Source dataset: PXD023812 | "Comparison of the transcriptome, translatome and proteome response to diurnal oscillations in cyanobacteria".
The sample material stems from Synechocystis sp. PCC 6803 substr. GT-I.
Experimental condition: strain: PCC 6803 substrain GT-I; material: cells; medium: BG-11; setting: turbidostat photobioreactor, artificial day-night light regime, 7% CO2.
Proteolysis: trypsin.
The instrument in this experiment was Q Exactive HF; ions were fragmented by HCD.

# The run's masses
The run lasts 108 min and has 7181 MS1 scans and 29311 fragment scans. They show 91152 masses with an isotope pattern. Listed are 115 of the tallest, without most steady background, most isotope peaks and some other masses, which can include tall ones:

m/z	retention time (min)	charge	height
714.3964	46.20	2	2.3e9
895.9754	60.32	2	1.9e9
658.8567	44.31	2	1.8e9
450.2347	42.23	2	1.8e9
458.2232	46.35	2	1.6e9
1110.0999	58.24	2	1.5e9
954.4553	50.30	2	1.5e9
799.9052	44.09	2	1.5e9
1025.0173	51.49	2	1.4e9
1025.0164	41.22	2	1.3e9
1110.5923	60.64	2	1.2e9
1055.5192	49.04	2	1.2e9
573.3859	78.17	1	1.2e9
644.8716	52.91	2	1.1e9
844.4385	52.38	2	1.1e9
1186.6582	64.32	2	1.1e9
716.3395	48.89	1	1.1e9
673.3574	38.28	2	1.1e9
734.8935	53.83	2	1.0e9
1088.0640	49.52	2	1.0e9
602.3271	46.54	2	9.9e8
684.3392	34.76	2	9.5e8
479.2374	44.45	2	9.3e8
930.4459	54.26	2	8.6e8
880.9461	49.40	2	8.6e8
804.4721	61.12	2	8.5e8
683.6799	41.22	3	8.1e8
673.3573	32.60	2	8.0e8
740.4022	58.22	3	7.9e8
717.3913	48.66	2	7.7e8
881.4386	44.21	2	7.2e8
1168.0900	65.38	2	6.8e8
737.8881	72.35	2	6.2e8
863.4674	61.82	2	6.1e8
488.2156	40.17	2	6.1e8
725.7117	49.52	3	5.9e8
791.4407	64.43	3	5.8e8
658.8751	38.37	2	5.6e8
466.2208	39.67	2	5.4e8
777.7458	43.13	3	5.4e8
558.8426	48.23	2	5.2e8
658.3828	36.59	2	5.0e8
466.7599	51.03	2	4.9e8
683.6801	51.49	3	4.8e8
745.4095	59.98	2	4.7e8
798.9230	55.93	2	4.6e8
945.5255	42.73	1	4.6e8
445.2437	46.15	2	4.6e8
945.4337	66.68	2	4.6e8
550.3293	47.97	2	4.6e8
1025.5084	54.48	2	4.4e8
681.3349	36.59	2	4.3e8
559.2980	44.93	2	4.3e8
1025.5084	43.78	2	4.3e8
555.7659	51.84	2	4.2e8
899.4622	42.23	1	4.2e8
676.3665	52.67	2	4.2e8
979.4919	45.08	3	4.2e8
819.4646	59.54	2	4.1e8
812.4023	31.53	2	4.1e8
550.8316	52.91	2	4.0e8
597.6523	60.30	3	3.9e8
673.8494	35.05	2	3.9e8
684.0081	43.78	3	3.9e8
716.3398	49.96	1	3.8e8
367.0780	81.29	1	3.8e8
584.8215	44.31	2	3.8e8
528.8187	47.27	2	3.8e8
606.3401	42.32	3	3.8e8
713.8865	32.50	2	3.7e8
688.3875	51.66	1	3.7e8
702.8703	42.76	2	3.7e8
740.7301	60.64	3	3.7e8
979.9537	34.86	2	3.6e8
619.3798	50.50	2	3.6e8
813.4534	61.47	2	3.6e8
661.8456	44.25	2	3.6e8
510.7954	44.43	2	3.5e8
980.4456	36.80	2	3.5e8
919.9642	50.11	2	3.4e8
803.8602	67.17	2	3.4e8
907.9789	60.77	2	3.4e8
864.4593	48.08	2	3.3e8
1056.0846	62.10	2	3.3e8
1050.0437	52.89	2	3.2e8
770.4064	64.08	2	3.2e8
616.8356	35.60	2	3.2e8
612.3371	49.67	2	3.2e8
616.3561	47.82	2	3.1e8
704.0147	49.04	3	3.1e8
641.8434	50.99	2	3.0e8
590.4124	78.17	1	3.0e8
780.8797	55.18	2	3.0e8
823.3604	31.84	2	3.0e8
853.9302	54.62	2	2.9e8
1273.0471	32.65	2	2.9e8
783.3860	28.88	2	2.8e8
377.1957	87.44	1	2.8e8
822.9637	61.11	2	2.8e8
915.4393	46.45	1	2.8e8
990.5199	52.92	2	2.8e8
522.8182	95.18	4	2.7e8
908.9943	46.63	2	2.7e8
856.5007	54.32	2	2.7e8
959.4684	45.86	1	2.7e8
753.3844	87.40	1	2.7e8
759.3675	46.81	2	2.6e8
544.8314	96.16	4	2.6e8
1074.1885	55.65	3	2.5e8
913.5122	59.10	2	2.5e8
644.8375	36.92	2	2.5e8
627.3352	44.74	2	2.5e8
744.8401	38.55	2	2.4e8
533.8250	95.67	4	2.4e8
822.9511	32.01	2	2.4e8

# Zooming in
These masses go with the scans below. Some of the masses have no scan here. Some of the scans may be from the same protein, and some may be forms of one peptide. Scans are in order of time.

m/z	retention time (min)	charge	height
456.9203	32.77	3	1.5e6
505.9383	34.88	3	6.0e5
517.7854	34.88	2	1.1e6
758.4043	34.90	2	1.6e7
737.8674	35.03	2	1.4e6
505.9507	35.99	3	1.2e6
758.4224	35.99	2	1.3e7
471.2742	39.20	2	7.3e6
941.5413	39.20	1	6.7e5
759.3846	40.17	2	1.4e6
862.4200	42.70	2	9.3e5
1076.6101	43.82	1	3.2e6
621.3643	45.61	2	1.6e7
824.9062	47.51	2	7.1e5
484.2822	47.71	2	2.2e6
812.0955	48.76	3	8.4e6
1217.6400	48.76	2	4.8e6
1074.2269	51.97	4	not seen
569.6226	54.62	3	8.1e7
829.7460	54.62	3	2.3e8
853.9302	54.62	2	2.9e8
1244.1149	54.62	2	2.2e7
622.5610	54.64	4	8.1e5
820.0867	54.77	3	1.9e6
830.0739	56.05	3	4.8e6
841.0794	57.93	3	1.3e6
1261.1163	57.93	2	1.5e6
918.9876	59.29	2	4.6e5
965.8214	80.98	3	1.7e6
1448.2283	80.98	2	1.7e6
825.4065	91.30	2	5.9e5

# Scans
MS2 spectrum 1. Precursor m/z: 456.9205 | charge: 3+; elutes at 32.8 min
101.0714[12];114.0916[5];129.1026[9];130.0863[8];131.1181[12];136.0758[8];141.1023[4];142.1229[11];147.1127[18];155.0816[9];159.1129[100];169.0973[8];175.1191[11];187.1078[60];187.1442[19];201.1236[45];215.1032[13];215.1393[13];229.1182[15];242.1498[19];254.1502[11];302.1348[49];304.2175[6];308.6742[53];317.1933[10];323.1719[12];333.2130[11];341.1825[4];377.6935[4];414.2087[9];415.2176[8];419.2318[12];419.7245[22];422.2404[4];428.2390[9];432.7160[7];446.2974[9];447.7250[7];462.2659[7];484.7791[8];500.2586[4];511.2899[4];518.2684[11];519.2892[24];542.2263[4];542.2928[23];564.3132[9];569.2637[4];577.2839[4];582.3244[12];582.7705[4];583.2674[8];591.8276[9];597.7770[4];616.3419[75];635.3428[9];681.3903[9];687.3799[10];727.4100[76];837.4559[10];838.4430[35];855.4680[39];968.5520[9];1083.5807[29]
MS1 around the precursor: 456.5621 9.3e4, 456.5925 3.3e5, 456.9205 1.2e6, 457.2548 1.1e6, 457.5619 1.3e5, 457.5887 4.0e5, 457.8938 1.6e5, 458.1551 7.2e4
Suggested sequence: VSVDIQGSHLSVK (0.99)
Peak labels: immonium Q (101.0714); y1-H2O (129.1026); y1-NH3 (130.0863); y1 (147.1127); a2 (159.1129); b2-H2O (169.0973); b2 (187.1078); internal LS (201.1236); internal VD (215.1032); y4-NH3++ (215.1393); internal DI (229.1182); internal IQ (242.1498); internal SVD (302.1348); y3 (333.2130); internal SVDI (415.2176); y8-H2O++ (419.2318); y8-NH3++ (419.7245); y8++ (428.2390); y4 (446.2974); y9++ (484.7791); y10++ (542.2928); y11++ (591.8276); y12++ (635.3428); y7 (727.4100); y8-H2O (837.4559); y8-NH3 (838.4430); y8 (855.4680); y9 (968.5520); y10 (1083.5807)

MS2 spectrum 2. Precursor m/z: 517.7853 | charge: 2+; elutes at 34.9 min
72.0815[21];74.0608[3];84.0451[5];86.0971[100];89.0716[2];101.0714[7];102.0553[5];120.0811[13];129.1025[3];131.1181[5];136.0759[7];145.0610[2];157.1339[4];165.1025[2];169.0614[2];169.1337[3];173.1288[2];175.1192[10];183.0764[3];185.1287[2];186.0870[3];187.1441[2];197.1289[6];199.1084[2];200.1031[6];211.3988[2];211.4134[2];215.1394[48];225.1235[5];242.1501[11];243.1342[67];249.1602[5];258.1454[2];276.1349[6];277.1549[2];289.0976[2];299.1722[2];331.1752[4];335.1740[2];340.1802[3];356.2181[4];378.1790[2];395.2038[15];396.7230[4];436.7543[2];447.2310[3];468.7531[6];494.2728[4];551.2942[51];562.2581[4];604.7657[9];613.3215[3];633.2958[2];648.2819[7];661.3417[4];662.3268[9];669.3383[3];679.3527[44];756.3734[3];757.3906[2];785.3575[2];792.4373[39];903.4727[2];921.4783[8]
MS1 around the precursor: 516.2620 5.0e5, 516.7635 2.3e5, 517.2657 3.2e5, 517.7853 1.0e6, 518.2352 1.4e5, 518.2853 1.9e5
Suggested sequence: LEIQGVGYR (0.99)
Peak labels: immonium V (72.0815); immonium E-H2O (84.0451); immonium L/I (86.0971); immonium Q (101.0714); immonium E (102.0553); immonium Y (136.0759); y1 (175.1192); internal QG (186.0870); a2 (215.1394); b2-H2O (225.1235); internal IQ (242.1501); b2 (243.1342); internal IQG (299.1722); y6++ (340.1802); b3 (356.2181); y3-NH3 (378.1790); y3 (395.2038); y7++ (396.7230); y4 (494.2728); y5 (551.2942); y6-NH3 (662.3268); y6 (679.3527); y7 (792.4373); y8-H2O (903.4727); y8 (921.4783)

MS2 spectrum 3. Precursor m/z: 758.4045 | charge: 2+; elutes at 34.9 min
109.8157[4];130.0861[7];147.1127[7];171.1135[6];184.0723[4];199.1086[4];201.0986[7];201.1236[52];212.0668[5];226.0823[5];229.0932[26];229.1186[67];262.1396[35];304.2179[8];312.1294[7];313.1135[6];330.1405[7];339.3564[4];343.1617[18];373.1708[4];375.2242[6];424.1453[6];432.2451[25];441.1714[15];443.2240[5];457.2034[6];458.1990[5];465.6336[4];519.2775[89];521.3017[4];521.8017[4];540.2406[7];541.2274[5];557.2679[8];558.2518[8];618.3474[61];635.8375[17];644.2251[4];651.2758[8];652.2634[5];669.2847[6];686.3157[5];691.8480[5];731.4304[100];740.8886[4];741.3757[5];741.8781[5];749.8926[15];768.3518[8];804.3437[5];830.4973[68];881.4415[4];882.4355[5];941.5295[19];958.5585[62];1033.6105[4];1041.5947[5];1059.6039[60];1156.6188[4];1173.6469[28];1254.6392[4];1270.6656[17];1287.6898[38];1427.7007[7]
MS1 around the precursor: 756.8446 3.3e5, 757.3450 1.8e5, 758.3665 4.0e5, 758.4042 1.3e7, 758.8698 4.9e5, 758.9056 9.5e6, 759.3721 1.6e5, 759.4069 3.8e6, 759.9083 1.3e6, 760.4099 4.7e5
Suggested sequence: VENNTQVIVSGIDK (0.99)
Peak labels: y1-NH3 (130.0861); y1 (147.1127); internal GI (171.1135); internal NN-CO (201.0986); a2 (201.1236); internal NN (229.0932); b2 (229.1186); y2 (262.1396); internal NNT-H2O (312.1294); internal NNT (330.1405); b3 (343.1617); internal SGID (373.1708); y3 (375.2242); y4 (432.2451); internal NTQV (443.2240); b4 (457.2034); internal NNTQ (458.1990); y5 (519.2775); y10-H2O++ (521.3017); y10-H2O++ isotope (521.8017); b5-H2O (540.2406); b5-NH3 (541.2274); b5 (558.2518); y6 (618.3474); y12-NH3++ (635.8375); b6-NH3 (669.2847); b6 (686.3157); y7 (731.4304); parent-NH3++ (749.8926); b7-NH3 (768.3518); y8 (830.4973); b8-NH3 (881.4415); y9-NH3 (941.5295); y9 (958.5585); y10-H2O (1041.5947); y10 (1059.6039); y11-NH3 (1156.6188); y11 (1173.6469); y12-NH3 (1270.6656); y12 (1287.6898)

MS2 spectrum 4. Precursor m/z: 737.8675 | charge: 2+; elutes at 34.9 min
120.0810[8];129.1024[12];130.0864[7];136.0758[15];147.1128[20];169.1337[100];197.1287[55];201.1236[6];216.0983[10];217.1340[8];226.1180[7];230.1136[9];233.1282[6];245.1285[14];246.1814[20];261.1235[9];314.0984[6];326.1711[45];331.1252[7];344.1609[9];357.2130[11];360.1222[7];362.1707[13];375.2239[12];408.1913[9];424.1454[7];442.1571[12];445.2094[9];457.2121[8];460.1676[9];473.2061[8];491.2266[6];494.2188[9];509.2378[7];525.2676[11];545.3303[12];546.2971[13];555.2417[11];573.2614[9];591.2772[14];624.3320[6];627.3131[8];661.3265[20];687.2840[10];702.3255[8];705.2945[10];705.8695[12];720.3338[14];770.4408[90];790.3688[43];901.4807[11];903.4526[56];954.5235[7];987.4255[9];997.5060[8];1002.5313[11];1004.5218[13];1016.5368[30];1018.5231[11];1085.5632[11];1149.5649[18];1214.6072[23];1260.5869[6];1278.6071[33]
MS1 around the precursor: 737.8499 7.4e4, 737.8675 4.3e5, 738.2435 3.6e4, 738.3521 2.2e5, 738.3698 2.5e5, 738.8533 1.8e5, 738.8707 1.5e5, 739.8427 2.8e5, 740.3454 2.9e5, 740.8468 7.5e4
Suggested sequence: PVEM(+15.99)TMPQGIEVK (0.70); alternatively PVEMTM(+15.99)PQGIEVK (0.25)
Peak labels (best match): y1-H2O (129.1024); y1-NH3 (130.0864); y1 (147.1128); a2 (169.1337); b2 (197.1287); internal PQ (226.1180); y2 (246.1814); b3 (326.1711); y3-H2O (357.2130); y3 (375.2239); a4 (445.2094); b4 (473.2061); internal PQGIE (525.2676); y5 (545.3303); internal PQGIEV (624.3320); b6-H2O (687.2840); b6 (705.2945); parent-CH4SO++ (705.8695); y7 (770.4408); y8 (901.4807); b9 (987.4255); y9 (1002.5313); y10-CH4SO (1085.5632); y10 (1149.5649); y11-CH4SO (1214.6072); y11-H2O (1260.5869); y11 (1278.6071)

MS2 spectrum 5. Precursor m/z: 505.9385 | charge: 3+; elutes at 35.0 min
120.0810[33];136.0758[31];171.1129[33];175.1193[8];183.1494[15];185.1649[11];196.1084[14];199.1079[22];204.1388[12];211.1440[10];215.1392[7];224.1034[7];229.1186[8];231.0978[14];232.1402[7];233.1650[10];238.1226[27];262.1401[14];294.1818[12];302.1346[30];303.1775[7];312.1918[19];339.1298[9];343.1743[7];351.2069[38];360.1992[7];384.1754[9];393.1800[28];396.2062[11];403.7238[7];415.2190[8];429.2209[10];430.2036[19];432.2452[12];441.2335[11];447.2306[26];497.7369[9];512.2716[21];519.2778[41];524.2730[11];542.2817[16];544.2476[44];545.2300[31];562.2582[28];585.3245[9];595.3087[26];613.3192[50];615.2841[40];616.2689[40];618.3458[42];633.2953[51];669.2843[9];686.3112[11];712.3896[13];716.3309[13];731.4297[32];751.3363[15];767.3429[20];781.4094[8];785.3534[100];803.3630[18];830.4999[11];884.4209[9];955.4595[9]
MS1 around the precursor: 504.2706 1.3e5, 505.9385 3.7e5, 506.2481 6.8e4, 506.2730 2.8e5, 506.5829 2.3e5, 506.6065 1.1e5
Same neutral mass as scan 3, in a different charge state and at about the same time. The peaks in common include scan 3's b2, b6, y2, y4, y5, y6, y7 and y8.
Suggested sequence: VENNTQVIVSGIDK (0.90)
Peak labels: b2 (229.1186); y2 (262.1401); y4-NH3 (415.2190); y4 (432.2452); y5 (519.2778); y6 (618.3458); b6-NH3 (669.2843); b6 (686.3112); y7 (731.4297); y8 (830.4999)

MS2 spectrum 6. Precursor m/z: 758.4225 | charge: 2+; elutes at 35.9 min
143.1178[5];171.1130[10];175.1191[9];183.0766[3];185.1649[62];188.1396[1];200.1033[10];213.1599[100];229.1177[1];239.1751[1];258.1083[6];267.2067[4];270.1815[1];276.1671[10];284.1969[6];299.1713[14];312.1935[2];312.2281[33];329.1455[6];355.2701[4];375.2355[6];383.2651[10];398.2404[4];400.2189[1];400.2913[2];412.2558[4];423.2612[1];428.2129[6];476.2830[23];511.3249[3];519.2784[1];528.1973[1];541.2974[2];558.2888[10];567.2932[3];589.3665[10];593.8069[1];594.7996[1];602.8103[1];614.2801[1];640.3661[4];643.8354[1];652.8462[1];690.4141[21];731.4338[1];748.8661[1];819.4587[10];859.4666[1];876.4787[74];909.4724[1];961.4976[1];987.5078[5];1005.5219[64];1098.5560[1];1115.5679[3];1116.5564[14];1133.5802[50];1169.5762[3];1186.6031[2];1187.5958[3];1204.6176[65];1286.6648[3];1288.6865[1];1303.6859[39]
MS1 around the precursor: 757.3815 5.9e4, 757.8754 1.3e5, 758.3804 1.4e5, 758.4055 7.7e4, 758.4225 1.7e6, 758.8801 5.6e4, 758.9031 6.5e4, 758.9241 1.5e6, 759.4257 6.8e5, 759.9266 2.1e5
Suggested sequence: VIVAQEGETITVTR (0.99)
Peak labels: internal VA-CO (143.1178); internal VA (171.1130); y1 (175.1191); a2 (185.1649); internal AQ (200.1033); b2 (213.1599); internal QE (258.1083); y2 (276.1671); internal IVA (284.1969); internal VAQ (299.1713); b3 (312.2281); internal AQE (329.1455); a4 (355.2701); y3 (375.2355); b4 (383.2651); internal IVAQ (412.2558); internal VAQE (428.2129); y4 (476.2830); b5 (511.3249); y10-H2O++ (558.2888); y10++ (567.2932); y5 (589.3665); y11-H2O++ (593.8069); y11++ (602.8103); b6 (640.3661); y12-NH3++ (643.8354); y6 (690.4141); y7 (819.4587); y8 (876.4787); b9-H2O (909.4724); y9-H2O (987.5078); y9 (1005.5219); y10-H2O (1115.5679); y10-NH3 (1116.5564); y10 (1133.5802); y11-H2O (1186.6031); y11-NH3 (1187.5958); y11 (1204.6176); y12-NH3 (1286.6648); y12 (1303.6859)

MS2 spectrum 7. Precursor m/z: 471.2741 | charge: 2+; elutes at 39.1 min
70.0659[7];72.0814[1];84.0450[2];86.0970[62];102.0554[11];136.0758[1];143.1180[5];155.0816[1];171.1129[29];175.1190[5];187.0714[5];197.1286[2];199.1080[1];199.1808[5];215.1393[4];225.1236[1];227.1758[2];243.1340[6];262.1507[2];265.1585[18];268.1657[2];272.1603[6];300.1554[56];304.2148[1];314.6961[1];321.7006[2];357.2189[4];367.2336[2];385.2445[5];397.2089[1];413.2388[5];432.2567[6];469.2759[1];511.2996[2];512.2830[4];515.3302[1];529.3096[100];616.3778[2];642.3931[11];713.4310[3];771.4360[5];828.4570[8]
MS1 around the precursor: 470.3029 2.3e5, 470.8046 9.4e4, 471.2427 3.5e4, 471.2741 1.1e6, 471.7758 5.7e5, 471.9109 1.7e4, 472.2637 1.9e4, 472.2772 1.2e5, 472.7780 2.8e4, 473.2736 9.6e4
Suggested sequence: LGELPGLSR (0.99)
Peak labels: immonium P (70.0659); immonium E-H2O (84.0450); immonium L/I (86.0970); immonium E (102.0554); a2 (143.1180); internal PG (155.0816); b2 (171.1129); y1 (175.1190); internal GE (187.0714); internal EL-CO (215.1393); internal EL-H2O (225.1236); internal EL (243.1340); y2 (262.1507); y5++ (265.1585); internal LPG (268.1657); a3 (272.1603); b3 (300.1554); y6++ (321.7006); a4 (385.2445); internal GELP (397.2089); b4 (413.2388); y4 (432.2567); y5-H2O (511.2996); y5-NH3 (512.2830); y5 (529.3096); y6 (642.3931); y7 (771.4360); y8 (828.4570)

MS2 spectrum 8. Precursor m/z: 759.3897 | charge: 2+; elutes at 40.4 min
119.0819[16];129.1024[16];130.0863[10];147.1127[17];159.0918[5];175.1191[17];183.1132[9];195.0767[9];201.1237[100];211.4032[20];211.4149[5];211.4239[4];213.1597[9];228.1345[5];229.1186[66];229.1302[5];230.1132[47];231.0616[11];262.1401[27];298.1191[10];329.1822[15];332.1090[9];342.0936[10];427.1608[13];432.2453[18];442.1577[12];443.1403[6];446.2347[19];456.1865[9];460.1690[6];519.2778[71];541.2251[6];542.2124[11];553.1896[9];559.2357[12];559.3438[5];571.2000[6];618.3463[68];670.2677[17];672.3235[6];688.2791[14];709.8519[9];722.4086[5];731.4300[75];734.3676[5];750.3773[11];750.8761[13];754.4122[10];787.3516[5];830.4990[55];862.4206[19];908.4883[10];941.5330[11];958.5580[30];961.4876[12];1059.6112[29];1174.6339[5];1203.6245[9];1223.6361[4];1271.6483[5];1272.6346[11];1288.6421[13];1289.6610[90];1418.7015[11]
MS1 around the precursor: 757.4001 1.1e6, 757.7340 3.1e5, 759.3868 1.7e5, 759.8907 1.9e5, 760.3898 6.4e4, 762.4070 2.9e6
Against scan 3, this peptide measures about 1.97 Da heavier. Shared peaks include that scan's y2, y4, y5, y6, y7, y8, y9 and y10. Shifted by that mass: that scan's b6 to 688.2791, y12 to 1289.6610.
Suggested sequence: VEN(+0.98)N(+0.98)TQVIVSGIDK (0.99)
Peak labels: y1-H2O (129.1024); y1-NH3 (130.0863); y1 (147.1127); a2 (201.1237); internal VI (213.1597); internal QV (228.1345); b2 (229.1186); internal TQ (230.1132); internal N(+0.98)N(+0.98) (231.0616); y2 (262.1401); internal TQV (329.1822); internal N(+0.98)N(+0.98)T (332.1090); y4 (432.2453); internal N(+0.98)N(+0.98)TQ (460.1690); y5 (519.2778); b5-H2O (542.2124); y6 (618.3463); b6-H2O (670.2677); b6 (688.2791); y13++ (709.8519); y7 (731.4300); parent-H2O++ (750.3773); parent-NH3++ (750.8761); b7 (787.3516); y8 (830.4990); y9-NH3 (941.5330); y9 (958.5580); y10 (1059.6112); y11 (1174.6339); y12-H2O (1271.6483); y12-NH3 (1272.6346); y12 (1289.6610); y13 (1418.7015)

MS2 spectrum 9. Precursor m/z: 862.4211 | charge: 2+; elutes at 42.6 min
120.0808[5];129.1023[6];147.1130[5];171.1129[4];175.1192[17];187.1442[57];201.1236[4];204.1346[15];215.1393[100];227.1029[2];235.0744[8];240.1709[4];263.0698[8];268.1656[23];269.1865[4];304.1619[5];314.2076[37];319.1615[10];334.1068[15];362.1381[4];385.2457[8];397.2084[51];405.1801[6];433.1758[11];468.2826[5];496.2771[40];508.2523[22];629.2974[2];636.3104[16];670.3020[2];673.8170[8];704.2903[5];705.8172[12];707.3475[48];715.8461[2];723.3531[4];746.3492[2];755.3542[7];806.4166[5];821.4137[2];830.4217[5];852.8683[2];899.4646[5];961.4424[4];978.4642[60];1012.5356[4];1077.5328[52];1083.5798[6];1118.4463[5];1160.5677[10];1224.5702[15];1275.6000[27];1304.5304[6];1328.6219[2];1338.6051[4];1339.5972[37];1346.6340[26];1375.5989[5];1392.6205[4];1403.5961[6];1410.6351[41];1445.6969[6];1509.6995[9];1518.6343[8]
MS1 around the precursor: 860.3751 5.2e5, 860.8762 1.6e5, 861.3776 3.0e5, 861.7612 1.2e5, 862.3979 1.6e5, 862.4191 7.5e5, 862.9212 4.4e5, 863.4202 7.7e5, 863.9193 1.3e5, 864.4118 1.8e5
Suggested sequence: TLVAN(+0.98)M(+15.99)VDGVAQGFER (0.99)
Peak labels: immonium F (120.0808); internal VA (171.1129); y1 (175.1192); a2 (187.1442); b2 (215.1393); internal N(+0.98)M(+15.99)-CO (235.0744); internal N(+0.98)M(+15.99) (263.0698); y2 (304.1619); b3 (314.2076); internal AN(+0.98)M(+15.99) (334.1068); internal N(+0.98)M(+15.99)V (362.1381); b4 (385.2457); internal VAN(+0.98)M(+15.99) (433.1758); y4 (508.2523); b6-H2O (629.2974); y5 (636.3104); y12++ (670.3020); y13-CH4SO++ (673.8170); y13++ (705.8172); y6 (707.3475); y14-CH4SO++ (723.3531); y14-H2O++ (746.3492); y14++ (755.3542); y7 (806.4166); parent-CH4SO++ (830.4217); y9-NH3 (961.4424); y9 (978.4642); y10 (1077.5328); y11-CH4SO (1160.5677); y11 (1224.5702); y12-CH4SO (1275.6000); y12 (1339.5972); y13-CH4SO (1346.6340); y13-H2O (1392.6205); y13 (1410.6351); y14-CH4SO (1445.6969); y14 (1509.6995)

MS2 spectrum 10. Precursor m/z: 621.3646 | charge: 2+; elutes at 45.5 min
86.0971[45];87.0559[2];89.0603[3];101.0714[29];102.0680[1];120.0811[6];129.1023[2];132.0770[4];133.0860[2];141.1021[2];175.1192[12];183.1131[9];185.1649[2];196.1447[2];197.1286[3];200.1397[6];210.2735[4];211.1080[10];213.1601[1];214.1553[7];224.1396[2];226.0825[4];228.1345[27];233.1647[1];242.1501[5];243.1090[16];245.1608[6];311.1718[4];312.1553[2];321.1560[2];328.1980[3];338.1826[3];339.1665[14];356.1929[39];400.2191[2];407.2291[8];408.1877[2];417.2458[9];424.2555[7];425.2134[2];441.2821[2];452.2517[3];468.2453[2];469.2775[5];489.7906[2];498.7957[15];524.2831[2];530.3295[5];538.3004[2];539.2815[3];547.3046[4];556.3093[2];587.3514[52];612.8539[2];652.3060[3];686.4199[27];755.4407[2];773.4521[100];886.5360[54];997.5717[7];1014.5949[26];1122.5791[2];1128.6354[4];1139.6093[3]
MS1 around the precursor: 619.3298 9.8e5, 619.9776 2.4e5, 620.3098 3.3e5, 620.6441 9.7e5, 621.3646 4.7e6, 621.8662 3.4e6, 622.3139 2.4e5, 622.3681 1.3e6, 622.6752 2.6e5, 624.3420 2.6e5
Suggested sequence: LNQLSVGLLER (0.99)
Peak labels: immonium L/I (86.0971); immonium N (87.0559); immonium Q (101.0714); y1 (175.1192); a2 (200.1397); b2-NH3 (211.1080); internal QL-CO (214.1553); b2 (228.1345); internal QL (242.1501); internal NQ (243.1090); a3 (328.1980); b3-H2O (338.1826); b3-NH3 (339.1665); b3 (356.1929); y3-NH3 (400.2191); y3 (417.2458); a4 (441.2821); b4-NH3 (452.2517); b4 (469.2775); y9-H2O++ (498.7957); y4 (530.3295); b5-H2O (538.3004); b5-NH3 (539.2815); b5 (556.3093); y5 (587.3514); parent-NH3++ (612.8539); y6 (686.4199); y7-H2O (755.4407); y7 (773.4521); y8 (886.5360); y9-NH3 (997.5717); y9 (1014.5949); y10 (1128.6354)

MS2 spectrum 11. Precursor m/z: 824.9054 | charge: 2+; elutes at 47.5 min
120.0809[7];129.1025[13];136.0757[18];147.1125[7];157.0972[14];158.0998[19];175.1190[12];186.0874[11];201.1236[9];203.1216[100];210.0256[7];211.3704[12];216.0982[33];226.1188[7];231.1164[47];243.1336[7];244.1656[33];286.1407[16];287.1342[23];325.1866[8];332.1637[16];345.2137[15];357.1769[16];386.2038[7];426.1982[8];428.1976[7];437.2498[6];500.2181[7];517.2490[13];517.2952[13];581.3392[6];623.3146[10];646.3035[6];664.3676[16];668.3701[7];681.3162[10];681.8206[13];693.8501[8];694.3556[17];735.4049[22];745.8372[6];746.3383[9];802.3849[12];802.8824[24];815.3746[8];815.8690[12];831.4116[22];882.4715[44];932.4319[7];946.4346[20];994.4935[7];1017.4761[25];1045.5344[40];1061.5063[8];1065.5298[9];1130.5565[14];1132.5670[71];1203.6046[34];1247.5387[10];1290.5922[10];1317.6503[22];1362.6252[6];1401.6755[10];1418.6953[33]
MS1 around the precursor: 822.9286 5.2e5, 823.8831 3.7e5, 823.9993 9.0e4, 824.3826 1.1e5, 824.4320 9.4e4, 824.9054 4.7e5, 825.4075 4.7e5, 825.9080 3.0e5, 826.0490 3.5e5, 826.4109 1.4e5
Suggested sequence: MVTNASYFAFTATPK (0.99)
Peak labels: immonium F (120.0809); y1-H2O (129.1025); immonium Y (136.0757); y1 (147.1125); internal NA (186.0874); internal VT (201.1236); a2 (203.1216); internal TN (216.0982); b2 (231.1164); y2 (244.1656); internal TNA (287.1342); b3 (332.1637); y3 (345.2137); internal VTNA (386.2038); b4-H2O (428.1976); b5-NH3 (500.2181); b5 (517.2490); y5 (517.2952); y6 (664.3676); y7 (735.4049); y8 (882.4715); y9 (1045.5344); y10 (1132.5670); y11 (1203.6046); y12 (1317.6503); y13-NH3 (1401.6755); y13 (1418.6953)

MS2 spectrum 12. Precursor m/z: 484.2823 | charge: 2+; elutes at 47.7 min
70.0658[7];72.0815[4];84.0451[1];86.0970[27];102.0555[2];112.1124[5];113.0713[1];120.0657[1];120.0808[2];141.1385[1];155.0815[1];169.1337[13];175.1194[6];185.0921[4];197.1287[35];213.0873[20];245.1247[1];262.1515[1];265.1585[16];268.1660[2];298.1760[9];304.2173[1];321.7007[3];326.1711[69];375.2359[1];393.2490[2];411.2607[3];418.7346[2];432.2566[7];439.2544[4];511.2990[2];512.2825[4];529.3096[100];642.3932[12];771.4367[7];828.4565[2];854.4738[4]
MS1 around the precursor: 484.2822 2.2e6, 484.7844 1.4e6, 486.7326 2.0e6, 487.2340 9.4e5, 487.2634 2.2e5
Compared with scan 7, the neutral mass is about 26.02 Da heavier. The peaks in common include that scan's y2, y4, y5, y5++, y6, y6++, y7 and y8. Moved by the same mass: that scan's b2 to 197.1287, b3 to 326.1711, b4 to 439.2544.
Suggested sequence: (+26.02)-LGELPGLSR (0.90)
Peak labels: immonium P (70.0658); immonium E-H2O (84.0451); immonium L/I (86.0970); immonium E (102.0555); a1 (112.1124); internal PG (155.0815); a2 (169.1337); y1 (175.1194); b2 (197.1287); y2-NH3 (245.1247); y2 (262.1515); y5++ (265.1585); internal LPG (268.1660); a3 (298.1760); y6++ (321.7007); b3 (326.1711); y3 (375.2359); a4 (411.2607); y4 (432.2566); b4 (439.2544); y5-H2O (511.2990); y5-NH3 (512.2825); y5 (529.3096); y6 (642.3932); y7 (771.4367); y8 (828.4565)

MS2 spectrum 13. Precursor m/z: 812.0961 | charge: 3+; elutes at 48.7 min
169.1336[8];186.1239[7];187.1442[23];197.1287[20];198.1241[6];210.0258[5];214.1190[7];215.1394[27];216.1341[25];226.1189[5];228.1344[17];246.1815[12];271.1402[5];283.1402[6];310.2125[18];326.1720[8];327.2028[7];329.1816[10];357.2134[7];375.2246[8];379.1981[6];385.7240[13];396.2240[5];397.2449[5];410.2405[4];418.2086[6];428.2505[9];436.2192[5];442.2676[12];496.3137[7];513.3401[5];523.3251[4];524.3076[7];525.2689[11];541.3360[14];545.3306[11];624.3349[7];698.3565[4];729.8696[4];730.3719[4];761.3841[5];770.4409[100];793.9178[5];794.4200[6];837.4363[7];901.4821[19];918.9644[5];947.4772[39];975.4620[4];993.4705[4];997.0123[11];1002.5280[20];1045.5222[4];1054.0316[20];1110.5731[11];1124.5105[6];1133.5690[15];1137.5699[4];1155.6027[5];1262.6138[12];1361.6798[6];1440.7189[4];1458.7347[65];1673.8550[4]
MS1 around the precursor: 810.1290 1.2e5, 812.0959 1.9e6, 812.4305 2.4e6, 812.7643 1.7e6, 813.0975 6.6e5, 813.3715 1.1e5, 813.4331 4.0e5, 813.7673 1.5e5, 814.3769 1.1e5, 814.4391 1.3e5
Suggested sequence: LTLNVGYSKPVEMTMPQGIEVK (0.99)
Peak labels: internal NV-CO (186.1239); a2 (187.1442); b2-H2O (197.1287); internal PQ-CO (198.1241); internal NV (214.1190); b2 (215.1394); internal SK (216.1341); internal PQ (226.1189); internal LN (228.1344); y2 (246.1815); internal NVG (271.1402); internal PQG (283.1402); b3-H2O (310.2125); internal PVE (326.1720); internal LNV (327.2028); internal TLN (329.1816); y3-H2O (357.2134); y3 (375.2246); internal YSK (379.1981); y7++ (385.7240); internal PQGI (396.2240); internal TLNV (428.2505); internal GYSK (436.2192); b4 (442.2676); a5 (513.3401); b5-H2O (523.3251); b5-NH3 (524.3076); internal PQGIE (525.2689); b5 (541.3360); y5 (545.3306); internal PQGIEV (624.3349); y13++ (729.8696); y13++ isotope (730.3719); y7 (770.4409); y14++ (793.9178); y14++ isotope (794.4200); y15++ (837.4363); y8 (901.4821); y16++ (918.9644); y17++ (947.4772); y18++ (997.0123); y9 (1002.5280); y19-NH3++ (1045.5222); y19++ (1054.0316); y20++ (1110.5731); y10 (1133.5690); y11 (1262.6138); y12 (1361.6798); y13-H2O (1440.7189); y13 (1458.7347); y15 (1673.8550)

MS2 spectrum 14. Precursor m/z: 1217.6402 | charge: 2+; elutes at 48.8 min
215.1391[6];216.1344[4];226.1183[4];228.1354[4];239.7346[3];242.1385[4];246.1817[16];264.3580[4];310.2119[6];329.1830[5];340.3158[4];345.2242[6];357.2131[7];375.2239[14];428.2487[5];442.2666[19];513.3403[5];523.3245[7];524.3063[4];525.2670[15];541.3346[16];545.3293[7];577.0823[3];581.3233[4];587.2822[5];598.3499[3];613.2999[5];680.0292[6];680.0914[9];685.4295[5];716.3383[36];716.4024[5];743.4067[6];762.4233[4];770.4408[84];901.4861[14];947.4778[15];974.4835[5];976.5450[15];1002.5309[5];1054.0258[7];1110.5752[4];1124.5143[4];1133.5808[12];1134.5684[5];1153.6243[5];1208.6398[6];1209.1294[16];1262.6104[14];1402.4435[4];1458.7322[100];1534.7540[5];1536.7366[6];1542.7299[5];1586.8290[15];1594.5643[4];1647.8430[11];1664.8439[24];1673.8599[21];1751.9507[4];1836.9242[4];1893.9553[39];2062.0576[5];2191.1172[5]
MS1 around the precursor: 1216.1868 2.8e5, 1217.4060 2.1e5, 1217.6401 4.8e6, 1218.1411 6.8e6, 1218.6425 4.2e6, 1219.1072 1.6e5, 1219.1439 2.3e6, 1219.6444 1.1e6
The same neutral mass as scan 13, at another charge and at about the same time. Recurring here: that scan's y8, y9, y11, y13, y15, y17++, y19++ and y20++.
Suggested sequence: LTLNVGYSKPVEMTMPQGIEVK (0.99)
Peak labels: b2 (215.1391); internal SK (216.1344); internal PQ (226.1183); internal LN (228.1354); y2 (246.1817); b3-H2O (310.2119); internal TLN (329.1830); y3-H2O (357.2131); y3 (375.2239); internal TLNV (428.2487); b4 (442.2666); a5 (513.3403); b5-H2O (523.3245); b5-NH3 (524.3063); internal PQGIE (525.2670); b5 (541.3346); y5 (545.3293); b7-H2O (743.4067); y7 (770.4408); y8 (901.4861); y17++ (947.4778); b9 (976.5450); y9 (1002.5309); y19++ (1054.0258); y20++ (1110.5752); parent-H2O++ (1208.6398); parent-NH3++ (1209.1294); y11 (1262.6104); y13 (1458.7322); y14 (1586.8290); b15 (1664.8439); y15 (1673.8599); y16 (1836.9242); y17 (1893.9553)

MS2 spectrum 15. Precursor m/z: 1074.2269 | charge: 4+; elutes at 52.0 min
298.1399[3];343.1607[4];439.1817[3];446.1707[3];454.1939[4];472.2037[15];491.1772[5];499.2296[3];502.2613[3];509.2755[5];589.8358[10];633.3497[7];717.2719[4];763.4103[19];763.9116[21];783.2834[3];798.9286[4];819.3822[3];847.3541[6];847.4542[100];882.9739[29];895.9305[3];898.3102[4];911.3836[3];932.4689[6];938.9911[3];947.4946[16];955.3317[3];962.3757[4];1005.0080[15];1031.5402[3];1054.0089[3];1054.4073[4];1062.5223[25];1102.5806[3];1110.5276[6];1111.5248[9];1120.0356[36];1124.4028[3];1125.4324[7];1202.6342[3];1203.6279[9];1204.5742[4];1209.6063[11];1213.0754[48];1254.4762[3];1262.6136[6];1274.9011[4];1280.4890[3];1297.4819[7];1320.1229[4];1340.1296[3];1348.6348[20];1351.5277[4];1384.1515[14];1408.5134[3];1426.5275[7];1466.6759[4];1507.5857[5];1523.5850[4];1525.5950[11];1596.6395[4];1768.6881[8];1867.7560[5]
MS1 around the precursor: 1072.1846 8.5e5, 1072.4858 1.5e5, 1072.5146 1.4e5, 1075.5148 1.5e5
Suggested sequence: SSAPEPDYDYEDGVAGDVWDDDEAPAPYSPPRVNIPETR at M+2 (0.99)
Peak labels: internal APE (298.1399); b4 (343.1607); internal PEPD (439.1817); b5-H2O (454.1939); b5 (472.2037); internal PDYD (491.1772); y4 (502.2613); y13+++ (509.2755); y10++ (589.8358); y11++ (633.3497); internal PEPDYD (717.2719); y13++ (763.4103); y13++ isotope (763.9116); internal PDYDYE (783.2834); y14++ (798.9286); b8 (847.3541); y15++ (847.4542); y16++ (882.9739); y17++ (947.4946); b9 (962.3757); y18++ (1005.0080); y19-NH3++ (1054.0089); y19++ (1062.5223); y20-NH3++ (1111.5248); y20++ (1120.0356); b10 (1125.4324); y21++ (1213.0754); b11 (1254.4762); y22++ (1262.6136); y23++ (1320.1229); y24-NH3++ (1340.1296); y24++ (1348.6348); y25++ (1384.1515); b13-H2O (1408.5134); b13 (1426.5275); b14-H2O (1507.5857); b14 (1525.5950); b15 (1596.6395); b17 (1768.6881); b18 (1867.7560)

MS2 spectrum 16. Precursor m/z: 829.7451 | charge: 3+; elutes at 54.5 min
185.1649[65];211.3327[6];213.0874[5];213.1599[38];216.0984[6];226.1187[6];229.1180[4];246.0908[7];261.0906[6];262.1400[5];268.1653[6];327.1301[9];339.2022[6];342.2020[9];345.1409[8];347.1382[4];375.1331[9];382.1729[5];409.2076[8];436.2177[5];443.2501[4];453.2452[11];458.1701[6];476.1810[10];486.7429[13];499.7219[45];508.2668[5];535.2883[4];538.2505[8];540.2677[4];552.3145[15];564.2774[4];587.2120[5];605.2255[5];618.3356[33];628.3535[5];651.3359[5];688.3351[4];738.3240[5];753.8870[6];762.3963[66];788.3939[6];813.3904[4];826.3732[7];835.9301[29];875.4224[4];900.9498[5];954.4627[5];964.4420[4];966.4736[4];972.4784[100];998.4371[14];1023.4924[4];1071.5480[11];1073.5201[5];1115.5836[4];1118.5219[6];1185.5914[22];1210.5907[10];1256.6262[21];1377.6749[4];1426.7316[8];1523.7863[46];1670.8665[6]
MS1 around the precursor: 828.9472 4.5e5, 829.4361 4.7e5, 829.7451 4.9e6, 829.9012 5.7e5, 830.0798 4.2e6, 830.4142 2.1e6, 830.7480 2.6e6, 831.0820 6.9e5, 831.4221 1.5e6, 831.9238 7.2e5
Suggested sequence: LVETNMEFPGLANVPSHLEFDK (0.99)
Peak labels: a2 (185.1649); b2 (213.1599); internal TN (216.0984); internal VE (229.1180); internal NM (246.0908); internal ME (261.0906); y2 (262.1400); internal PGL (268.1653); internal ETN-H2O (327.1301); internal PGLA (339.2022); b3 (342.2020); internal ETN (345.1409); internal TNM (347.1382); internal NME (375.1331); y3 (409.2076); b4 (443.2501); internal PGLAN (453.2452); internal ETNM (476.1810); y8++ (486.7429); y4 (538.2505); b5-NH3 (540.2677); internal PGLANV (552.3145); internal PSHLE (564.2774); y5 (651.3359); b6 (688.3351); y14-NH3++ (753.8870); y14++ (762.3963); y6 (788.3939); y15++ (835.9301); y7 (875.4224); y8-H2O (954.4627); b8 (964.4420); y8 (972.4784); y9 (1071.5480); y19++ (1073.5201); b10 (1118.5219); y10 (1185.5914); y11 (1256.6262); y13 (1426.7316); y14 (1523.7863); y15 (1670.8665)

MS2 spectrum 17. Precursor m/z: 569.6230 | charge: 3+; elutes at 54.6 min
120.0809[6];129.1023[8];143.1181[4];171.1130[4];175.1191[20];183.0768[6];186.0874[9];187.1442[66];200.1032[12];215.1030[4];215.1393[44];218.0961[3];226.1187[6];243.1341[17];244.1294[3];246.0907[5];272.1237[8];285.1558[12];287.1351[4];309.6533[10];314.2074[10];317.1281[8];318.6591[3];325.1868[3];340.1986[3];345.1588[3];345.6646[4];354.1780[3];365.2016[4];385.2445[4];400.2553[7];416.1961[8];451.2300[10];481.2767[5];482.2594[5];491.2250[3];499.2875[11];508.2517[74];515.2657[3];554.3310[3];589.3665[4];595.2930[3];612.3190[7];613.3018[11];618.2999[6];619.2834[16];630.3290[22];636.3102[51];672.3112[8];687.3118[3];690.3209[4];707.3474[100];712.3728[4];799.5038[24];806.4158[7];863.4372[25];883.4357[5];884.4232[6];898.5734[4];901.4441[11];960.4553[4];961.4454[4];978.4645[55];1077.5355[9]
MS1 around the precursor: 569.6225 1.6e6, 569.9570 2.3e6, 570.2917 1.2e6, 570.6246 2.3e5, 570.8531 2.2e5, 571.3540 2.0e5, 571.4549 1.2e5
Against scan 9, this peptide measures about 16.98 Da lighter. The peaks in common include scan 9's b4, y1, y4, y5, y6, y7, y9 and y10.
Suggested sequence: TLVANMVDGVAQGFER (0.99)
Peak labels: immonium F (120.0809); internal VA-CO (143.1181); internal VA (171.1130); y1 (175.1191); internal AN (186.0874); a2 (187.1442); internal AQ (200.1032); internal VD (215.1030); b2 (215.1393); internal NM-CO (218.0961); y3++ (226.1187); internal NM (246.0907); internal VDG (272.1237); internal VAN (285.1558); y2-NH3 (287.1351); y5-H2O++ (309.6533); b3 (314.2074); internal ANM (317.1281); y5++ (318.6591); internal NMV (345.1588); y6-NH3++ (345.6646); y6++ (354.1780); b4 (385.2445); internal VANM (416.1961); y3 (451.2300); b5-H2O (481.2767); b5-NH3 (482.2594); y4-NH3 (491.2250); b5 (499.2875); y4 (508.2517); b6-H2O (612.3190); b6-NH3 (613.3018); y5-H2O (618.2999); y5-NH3 (619.2834); b6 (630.3290); y5 (636.3102); y6-NH3 (690.3209); y6 (707.3474); b7-NH3 (712.3728); y7 (806.4158); y8 (863.4372); b9-H2O (883.4357); b9-NH3 (884.4232); b9 (901.4441); y9-H2O (960.4553); y9-NH3 (961.4454); y9 (978.4645); y10 (1077.5355)

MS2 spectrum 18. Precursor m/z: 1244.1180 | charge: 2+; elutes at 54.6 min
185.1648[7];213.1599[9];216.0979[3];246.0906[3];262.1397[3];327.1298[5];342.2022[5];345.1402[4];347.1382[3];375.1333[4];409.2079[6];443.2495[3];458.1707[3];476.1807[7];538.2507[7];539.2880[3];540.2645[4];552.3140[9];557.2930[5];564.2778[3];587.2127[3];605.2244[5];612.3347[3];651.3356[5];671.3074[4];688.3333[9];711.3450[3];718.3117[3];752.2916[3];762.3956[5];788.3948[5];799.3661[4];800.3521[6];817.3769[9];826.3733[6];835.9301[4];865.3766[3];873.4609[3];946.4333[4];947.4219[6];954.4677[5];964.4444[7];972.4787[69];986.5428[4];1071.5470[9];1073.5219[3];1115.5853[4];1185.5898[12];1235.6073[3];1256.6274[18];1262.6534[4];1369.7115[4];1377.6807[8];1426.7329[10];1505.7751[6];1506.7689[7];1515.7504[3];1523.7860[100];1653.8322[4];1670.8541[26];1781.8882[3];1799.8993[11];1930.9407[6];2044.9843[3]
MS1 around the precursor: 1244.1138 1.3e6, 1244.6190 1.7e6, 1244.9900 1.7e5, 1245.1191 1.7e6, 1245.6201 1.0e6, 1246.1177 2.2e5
The same neutral mass as scan 16, at another charge and at about the same time. The peaks in common include scan 16's y10, y11, y13, y14, y14++, y15, y15++ and y19++.
Suggested sequence: LVETNMEFPGLANVPSHLEFDK (0.99)
Peak labels: a2 (185.1648); b2 (213.1599); internal TN (216.0979); internal NM (246.0906); y2 (262.1397); internal ETN-H2O (327.1298); b3 (342.2022); internal ETN (345.1402); internal TNM (347.1382); internal NME (375.1333); y3 (409.2079); b4 (443.2495); internal ETNM (476.1807); y4 (538.2507); b5-H2O (539.2880); b5-NH3 (540.2645); internal PGLANV (552.3140); b5 (557.2930); internal PSHLE (564.2778); y5 (651.3356); b6-NH3 (671.3074); b6 (688.3333); internal PSHLEF (711.3450); y14++ (762.3956); y6 (788.3948); b7-H2O (799.3661); b7-NH3 (800.3521); b7 (817.3769); y15++ (835.9301); b8-H2O (946.4333); b8-NH3 (947.4219); y8-H2O (954.4677); b8 (964.4444); y8 (972.4787); y9 (1071.5470); y19++ (1073.5219); y10 (1185.5898); parent-NH3++ (1235.6073); y11 (1256.6274); y12 (1369.7115); y13 (1426.7329); y14-H2O (1505.7751); y14-NH3 (1506.7689); b14 (1515.7504); y14 (1523.7860); y15-NH3 (1653.8322); y15 (1670.8541); y16-H2O (1781.8882); y16 (1799.8993); y17 (1930.9407); y18 (2044.9843)

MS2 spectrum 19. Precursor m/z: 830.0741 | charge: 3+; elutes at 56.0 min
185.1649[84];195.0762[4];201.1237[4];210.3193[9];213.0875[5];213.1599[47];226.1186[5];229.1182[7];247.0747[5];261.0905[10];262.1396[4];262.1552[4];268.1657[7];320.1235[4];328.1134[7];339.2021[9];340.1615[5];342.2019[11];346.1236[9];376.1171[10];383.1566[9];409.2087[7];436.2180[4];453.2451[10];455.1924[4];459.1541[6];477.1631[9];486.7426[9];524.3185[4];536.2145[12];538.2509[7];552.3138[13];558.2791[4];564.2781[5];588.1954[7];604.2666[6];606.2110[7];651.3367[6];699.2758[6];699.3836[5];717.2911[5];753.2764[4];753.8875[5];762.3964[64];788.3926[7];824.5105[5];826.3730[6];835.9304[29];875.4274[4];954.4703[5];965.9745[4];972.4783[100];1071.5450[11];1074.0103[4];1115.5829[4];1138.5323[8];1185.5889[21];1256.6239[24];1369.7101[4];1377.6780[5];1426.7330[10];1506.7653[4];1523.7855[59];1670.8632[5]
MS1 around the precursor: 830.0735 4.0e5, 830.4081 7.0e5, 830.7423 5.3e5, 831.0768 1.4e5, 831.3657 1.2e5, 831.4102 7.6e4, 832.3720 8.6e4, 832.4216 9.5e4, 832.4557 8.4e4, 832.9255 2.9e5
Compared with scan 18, this peptide measures about 0.98 Da heavier. The peaks in common include scan 18's y10, y11, y12, y13, y14, y14++, y15 and y15++. Shifted by that mass, divided by the ion's charge: scan 18's b5 to 558.2791, y19++ to 1074.0103.
Suggested sequence: LVETN(+0.98)MEFPGLANVPSHLEFDK (0.98)
Peak labels: a2 (185.1649); internal VE-CO (201.1237); b2 (213.1599); internal VE (229.1182); internal N(+0.98)M (247.0747); internal ME (261.0905); y2 (262.1396); internal PGL (268.1657); internal ETN(+0.98)-H2O (328.1134); internal PGLA (339.2021); b3 (342.2019); internal ETN(+0.98) (346.1236); internal N(+0.98)ME (376.1171); y3 (409.2087); internal PGLAN (453.2451); internal ETN(+0.98)M (477.1631); y8++ (486.7426); y4 (538.2509); internal PGLANV (552.3138); b5 (558.2791); internal PSHLE (564.2781); y5 (651.3367); y14-NH3++ (753.8875); y14++ (762.3964); y6 (788.3926); y15++ (835.9304); y7 (875.4274); y8-H2O (954.4703); y17++ (965.9745); y8 (972.4783); y9 (1071.5450); y19++ (1074.0103); y20++ (1138.5323); y10 (1185.5889); y11 (1256.6239); y12 (1369.7101); y13 (1426.7330); y14-NH3 (1506.7653); y14 (1523.7855); y15 (1670.8632)

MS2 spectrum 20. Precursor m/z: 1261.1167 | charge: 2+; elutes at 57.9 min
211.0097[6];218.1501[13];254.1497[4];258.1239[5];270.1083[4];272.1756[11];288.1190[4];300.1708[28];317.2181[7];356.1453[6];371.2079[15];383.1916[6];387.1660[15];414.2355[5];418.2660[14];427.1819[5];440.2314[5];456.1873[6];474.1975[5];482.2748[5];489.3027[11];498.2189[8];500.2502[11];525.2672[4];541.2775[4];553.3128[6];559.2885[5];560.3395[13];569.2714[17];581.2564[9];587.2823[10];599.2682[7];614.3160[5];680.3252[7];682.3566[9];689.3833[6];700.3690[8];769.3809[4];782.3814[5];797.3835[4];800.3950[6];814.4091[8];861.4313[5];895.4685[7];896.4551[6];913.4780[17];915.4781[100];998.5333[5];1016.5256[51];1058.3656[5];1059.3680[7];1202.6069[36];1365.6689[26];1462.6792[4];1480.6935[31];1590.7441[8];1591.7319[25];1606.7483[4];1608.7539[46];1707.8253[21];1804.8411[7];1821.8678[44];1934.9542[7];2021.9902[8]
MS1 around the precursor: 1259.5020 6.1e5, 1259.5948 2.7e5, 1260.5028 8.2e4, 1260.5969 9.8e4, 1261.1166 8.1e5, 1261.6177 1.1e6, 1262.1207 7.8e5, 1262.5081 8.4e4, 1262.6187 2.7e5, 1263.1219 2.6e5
Suggested sequence: IWAESINVQDYWTPEEAATVAK (0.99)
Peak labels: y2 (218.1501); internal WA (258.1239); internal AES-H2O (270.1083); a2 (272.1756); internal AES (288.1190); b2 (300.1708); y3 (317.2181); internal PEE (356.1453); b3 (371.2079); internal WAE (387.1660); internal SINV (414.2355); y4 (418.2660); internal PEEA (427.1819); internal WAES (474.1975); y5 (489.3027); internal PEEAA (498.2189); b4 (500.2502); a5 (559.2885); y6 (560.3395); b5-H2O (569.2714); b5 (587.2823); internal PEEAAT (599.2682); b6-H2O (682.3566); y7 (689.3833); b6 (700.3690); b7-NH3 (797.3835); b7 (814.4091); b8-H2O (895.4685); b8-NH3 (896.4551); b8 (913.4780); y9 (915.4781); y10 (1016.5256); y11 (1202.6069); y12 (1365.6689); y13-H2O (1462.6792); y13 (1480.6935); y14-H2O (1590.7441); y14-NH3 (1591.7319); b13 (1606.7483); y14 (1608.7539); y15 (1707.8253); y16-NH3 (1804.8411); y16 (1821.8678); y17 (1934.9542); y18 (2021.9902)

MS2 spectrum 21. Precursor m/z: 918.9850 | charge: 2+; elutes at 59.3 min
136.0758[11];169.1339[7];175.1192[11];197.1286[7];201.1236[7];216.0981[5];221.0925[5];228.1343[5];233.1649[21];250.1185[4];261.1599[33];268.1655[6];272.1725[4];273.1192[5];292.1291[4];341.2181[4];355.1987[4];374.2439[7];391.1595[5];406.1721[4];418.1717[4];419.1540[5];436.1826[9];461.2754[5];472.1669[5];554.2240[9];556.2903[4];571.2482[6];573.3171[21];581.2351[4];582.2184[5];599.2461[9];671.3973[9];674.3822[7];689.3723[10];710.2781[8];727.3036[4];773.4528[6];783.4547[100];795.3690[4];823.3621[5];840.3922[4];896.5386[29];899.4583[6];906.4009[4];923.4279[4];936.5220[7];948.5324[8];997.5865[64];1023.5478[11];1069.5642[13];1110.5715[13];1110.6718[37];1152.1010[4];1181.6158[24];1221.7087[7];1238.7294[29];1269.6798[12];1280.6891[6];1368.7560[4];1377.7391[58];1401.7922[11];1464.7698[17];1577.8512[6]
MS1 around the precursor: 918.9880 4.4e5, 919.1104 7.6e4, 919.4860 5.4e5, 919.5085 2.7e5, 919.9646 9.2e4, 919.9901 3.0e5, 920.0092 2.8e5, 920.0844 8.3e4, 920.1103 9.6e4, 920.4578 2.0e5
Suggested sequence: YGTNYQLTLPLPAMVR (0.99)
Peak labels: immonium Y (136.0758); y1 (175.1192); internal TN (216.0981); b2 (221.0925); internal GTN (273.1192); internal YQ (292.1291); internal NYQ (406.1721); b4-H2O (418.1717); b4-NH3 (419.1540); b4 (436.1826); y5-NH3 (556.2903); a5 (571.2482); y5 (573.3171); b5-H2O (581.2351); b5-NH3 (582.2184); b5 (599.2461); b6-NH3 (710.2781); b6 (727.3036); y7 (783.4547); b7-NH3 (823.3621); b7 (840.3922); y8 (896.5386); b8-H2O (923.4279); y9 (997.5865); y10 (1110.6718); y11-NH3 (1221.7087); y11 (1238.7294); y12 (1401.7922)

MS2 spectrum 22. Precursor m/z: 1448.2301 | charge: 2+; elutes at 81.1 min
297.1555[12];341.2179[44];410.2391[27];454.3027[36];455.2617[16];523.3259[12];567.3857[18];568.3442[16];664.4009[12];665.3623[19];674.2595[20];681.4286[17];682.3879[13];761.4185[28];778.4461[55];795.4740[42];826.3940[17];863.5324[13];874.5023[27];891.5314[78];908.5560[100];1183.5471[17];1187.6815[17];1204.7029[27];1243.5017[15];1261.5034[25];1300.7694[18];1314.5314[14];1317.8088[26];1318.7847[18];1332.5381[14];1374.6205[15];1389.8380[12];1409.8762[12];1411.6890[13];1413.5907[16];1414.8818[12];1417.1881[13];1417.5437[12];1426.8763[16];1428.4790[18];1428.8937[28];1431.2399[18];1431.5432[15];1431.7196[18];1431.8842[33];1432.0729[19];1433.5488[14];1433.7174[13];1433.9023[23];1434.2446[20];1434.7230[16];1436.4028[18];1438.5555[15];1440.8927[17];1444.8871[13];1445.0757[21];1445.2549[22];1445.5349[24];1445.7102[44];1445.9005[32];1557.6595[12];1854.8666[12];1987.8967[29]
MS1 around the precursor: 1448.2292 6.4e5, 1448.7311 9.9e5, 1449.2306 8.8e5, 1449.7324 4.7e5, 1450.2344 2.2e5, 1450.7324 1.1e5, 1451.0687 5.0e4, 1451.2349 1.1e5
Suggested sequence: ILNLLNNLPQAIATEDLEDDDSGLALD (0.90)
Peak labels: internal PQA (297.1555); b3 (341.2179); internal LPQA (410.2391); b4 (454.3027); internal NLLN (455.2617); b5 (567.3857); b6-NH3 (664.4009); b6 (681.4286); b7-NH3 (778.4461); b7 (795.4740); b8-NH3 (891.5314); b8 (908.5560); b11-NH3 (1187.6815); b11 (1204.7029); b12-NH3 (1300.7694); y19 (1987.8967)

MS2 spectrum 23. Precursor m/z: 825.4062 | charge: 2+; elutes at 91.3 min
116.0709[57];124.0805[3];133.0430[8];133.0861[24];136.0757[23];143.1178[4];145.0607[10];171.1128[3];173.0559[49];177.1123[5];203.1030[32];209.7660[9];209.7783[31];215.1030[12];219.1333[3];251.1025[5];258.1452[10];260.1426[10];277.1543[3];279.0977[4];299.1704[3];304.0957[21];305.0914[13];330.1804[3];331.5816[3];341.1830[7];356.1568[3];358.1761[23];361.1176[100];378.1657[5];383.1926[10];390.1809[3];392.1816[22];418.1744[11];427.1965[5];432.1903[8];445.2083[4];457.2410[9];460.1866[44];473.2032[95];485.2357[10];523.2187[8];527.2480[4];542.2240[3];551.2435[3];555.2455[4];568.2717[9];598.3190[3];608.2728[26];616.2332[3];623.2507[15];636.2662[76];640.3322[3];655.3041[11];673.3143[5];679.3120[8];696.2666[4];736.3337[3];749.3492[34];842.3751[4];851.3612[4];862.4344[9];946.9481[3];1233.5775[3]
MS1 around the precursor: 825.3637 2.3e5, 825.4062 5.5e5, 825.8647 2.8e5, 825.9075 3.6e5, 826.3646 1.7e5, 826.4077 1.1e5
Suggested sequence: (-17.03)-QFVDYLIGEQGLTSP (0.99)
Peak labels: y1 (116.0709); immonium Y (136.0757); y2 (203.1030); internal QGL (299.1704); a3 (330.1804); b3 (358.1761); internal VDY (378.1657); internal DYL (392.1816); a4 (445.2083); b4 (473.2032); a5 (608.2728); b5 (636.2662); b6 (749.3492); b7 (862.4344); b11 (1233.5775)

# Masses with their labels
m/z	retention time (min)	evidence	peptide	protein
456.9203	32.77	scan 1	VSVDIQGSHLSVK	rplF
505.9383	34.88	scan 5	VENNTQVIVSGIDK	rplF
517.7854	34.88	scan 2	LEIQGVGYR	rplF
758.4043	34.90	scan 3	VENNTQVIVSGIDK	rplF
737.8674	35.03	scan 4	PVEM(+15.99)TMPQGIEVK (site uncertain)	rplF
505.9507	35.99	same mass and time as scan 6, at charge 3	VIVAQEGETITVTR	rplF
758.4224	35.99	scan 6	VIVAQEGETITVTR	rplF
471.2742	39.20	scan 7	LGELPGLSR	rpsD
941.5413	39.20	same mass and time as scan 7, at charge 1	LGELPGLSR	rpsD
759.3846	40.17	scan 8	VEN(+0.98)N(+0.98)TQVIVSGIDK	rplF
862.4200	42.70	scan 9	TLVAN(+0.98)M(+15.99)VDGVAQGFER	rplF
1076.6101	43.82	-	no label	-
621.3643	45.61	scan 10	LNQLSVGLLER	Slr1220 protein (P73463)
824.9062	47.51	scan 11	MVTNASYFAFTATPK	Type I site-specific deoxyribonuclease chain R (Q6ZE43)
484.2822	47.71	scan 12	(+26.02)-LGELPGLSR	rpsD
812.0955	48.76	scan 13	LTLNVGYSKPVEMTMPQGIEVK	rplF
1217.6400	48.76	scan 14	LTLNVGYSKPVEMTMPQGIEVK	rplF
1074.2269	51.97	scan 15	SSAPEPDYDYEDGVAGDVWDDDEAPAPYSPPRVNIPETR at M+2	Slr1220 protein (P73463)
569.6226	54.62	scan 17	TLVANMVDGVAQGFER	rplF
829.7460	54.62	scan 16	LVETNMEFPGLANVPSHLEFDK	rpsD
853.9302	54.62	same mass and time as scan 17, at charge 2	TLVANMVDGVAQGFER	rplF
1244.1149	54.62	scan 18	LVETNMEFPGLANVPSHLEFDK	rpsD
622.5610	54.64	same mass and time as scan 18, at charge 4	LVETNMEFPGLANVPSHLEFDK	rpsD
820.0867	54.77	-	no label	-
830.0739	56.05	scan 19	LVETN(+0.98)MEFPGLANVPSHLEFDK	rpsD
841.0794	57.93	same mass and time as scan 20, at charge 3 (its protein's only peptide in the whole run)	IWAESINVQDYWTPEEAATVAK	Slr1035 protein (P73146) (rests on one peptide)
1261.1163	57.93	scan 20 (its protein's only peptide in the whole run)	IWAESINVQDYWTPEEAATVAK	Slr1035 protein (P73146) (rests on one peptide)
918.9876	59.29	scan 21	YGTNYQLTLPLPAMVR	Slr1721 protein (P73852)
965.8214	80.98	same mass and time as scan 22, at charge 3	ILNLLNNLPQAIATEDLEDDDSGLALD	rbfA
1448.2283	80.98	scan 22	ILNLLNNLPQAIATEDLEDDDSGLALD	rbfA
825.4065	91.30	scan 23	(-17.03)-QFVDYLIGEQGLTSP	Slr0930 protein (Q55502)

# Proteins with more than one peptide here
- Scans 1, 2, 3, 4, 5, 6, 8, 9, 13, 14 and 17: 7 peptides of Large ribosomal subunit protein uL6 (rplF, P73306). These scans cover residues 15-27, 41-54, 70-85, 87-95 and 103-138 of its 179 residues.
- Scans 7, 12, 16, 18 and 19: 2 peptides of Small ribosomal subunit protein uS4 (rpsD, P48939). These scans cover residues 15-23 and 148-169 of its 202 residues.
- Scans 10 and 15: 2 peptides of Slr1220 protein (slr1220, P73463). These scans cover residues 165-175 and 269-307 of its 317 residues.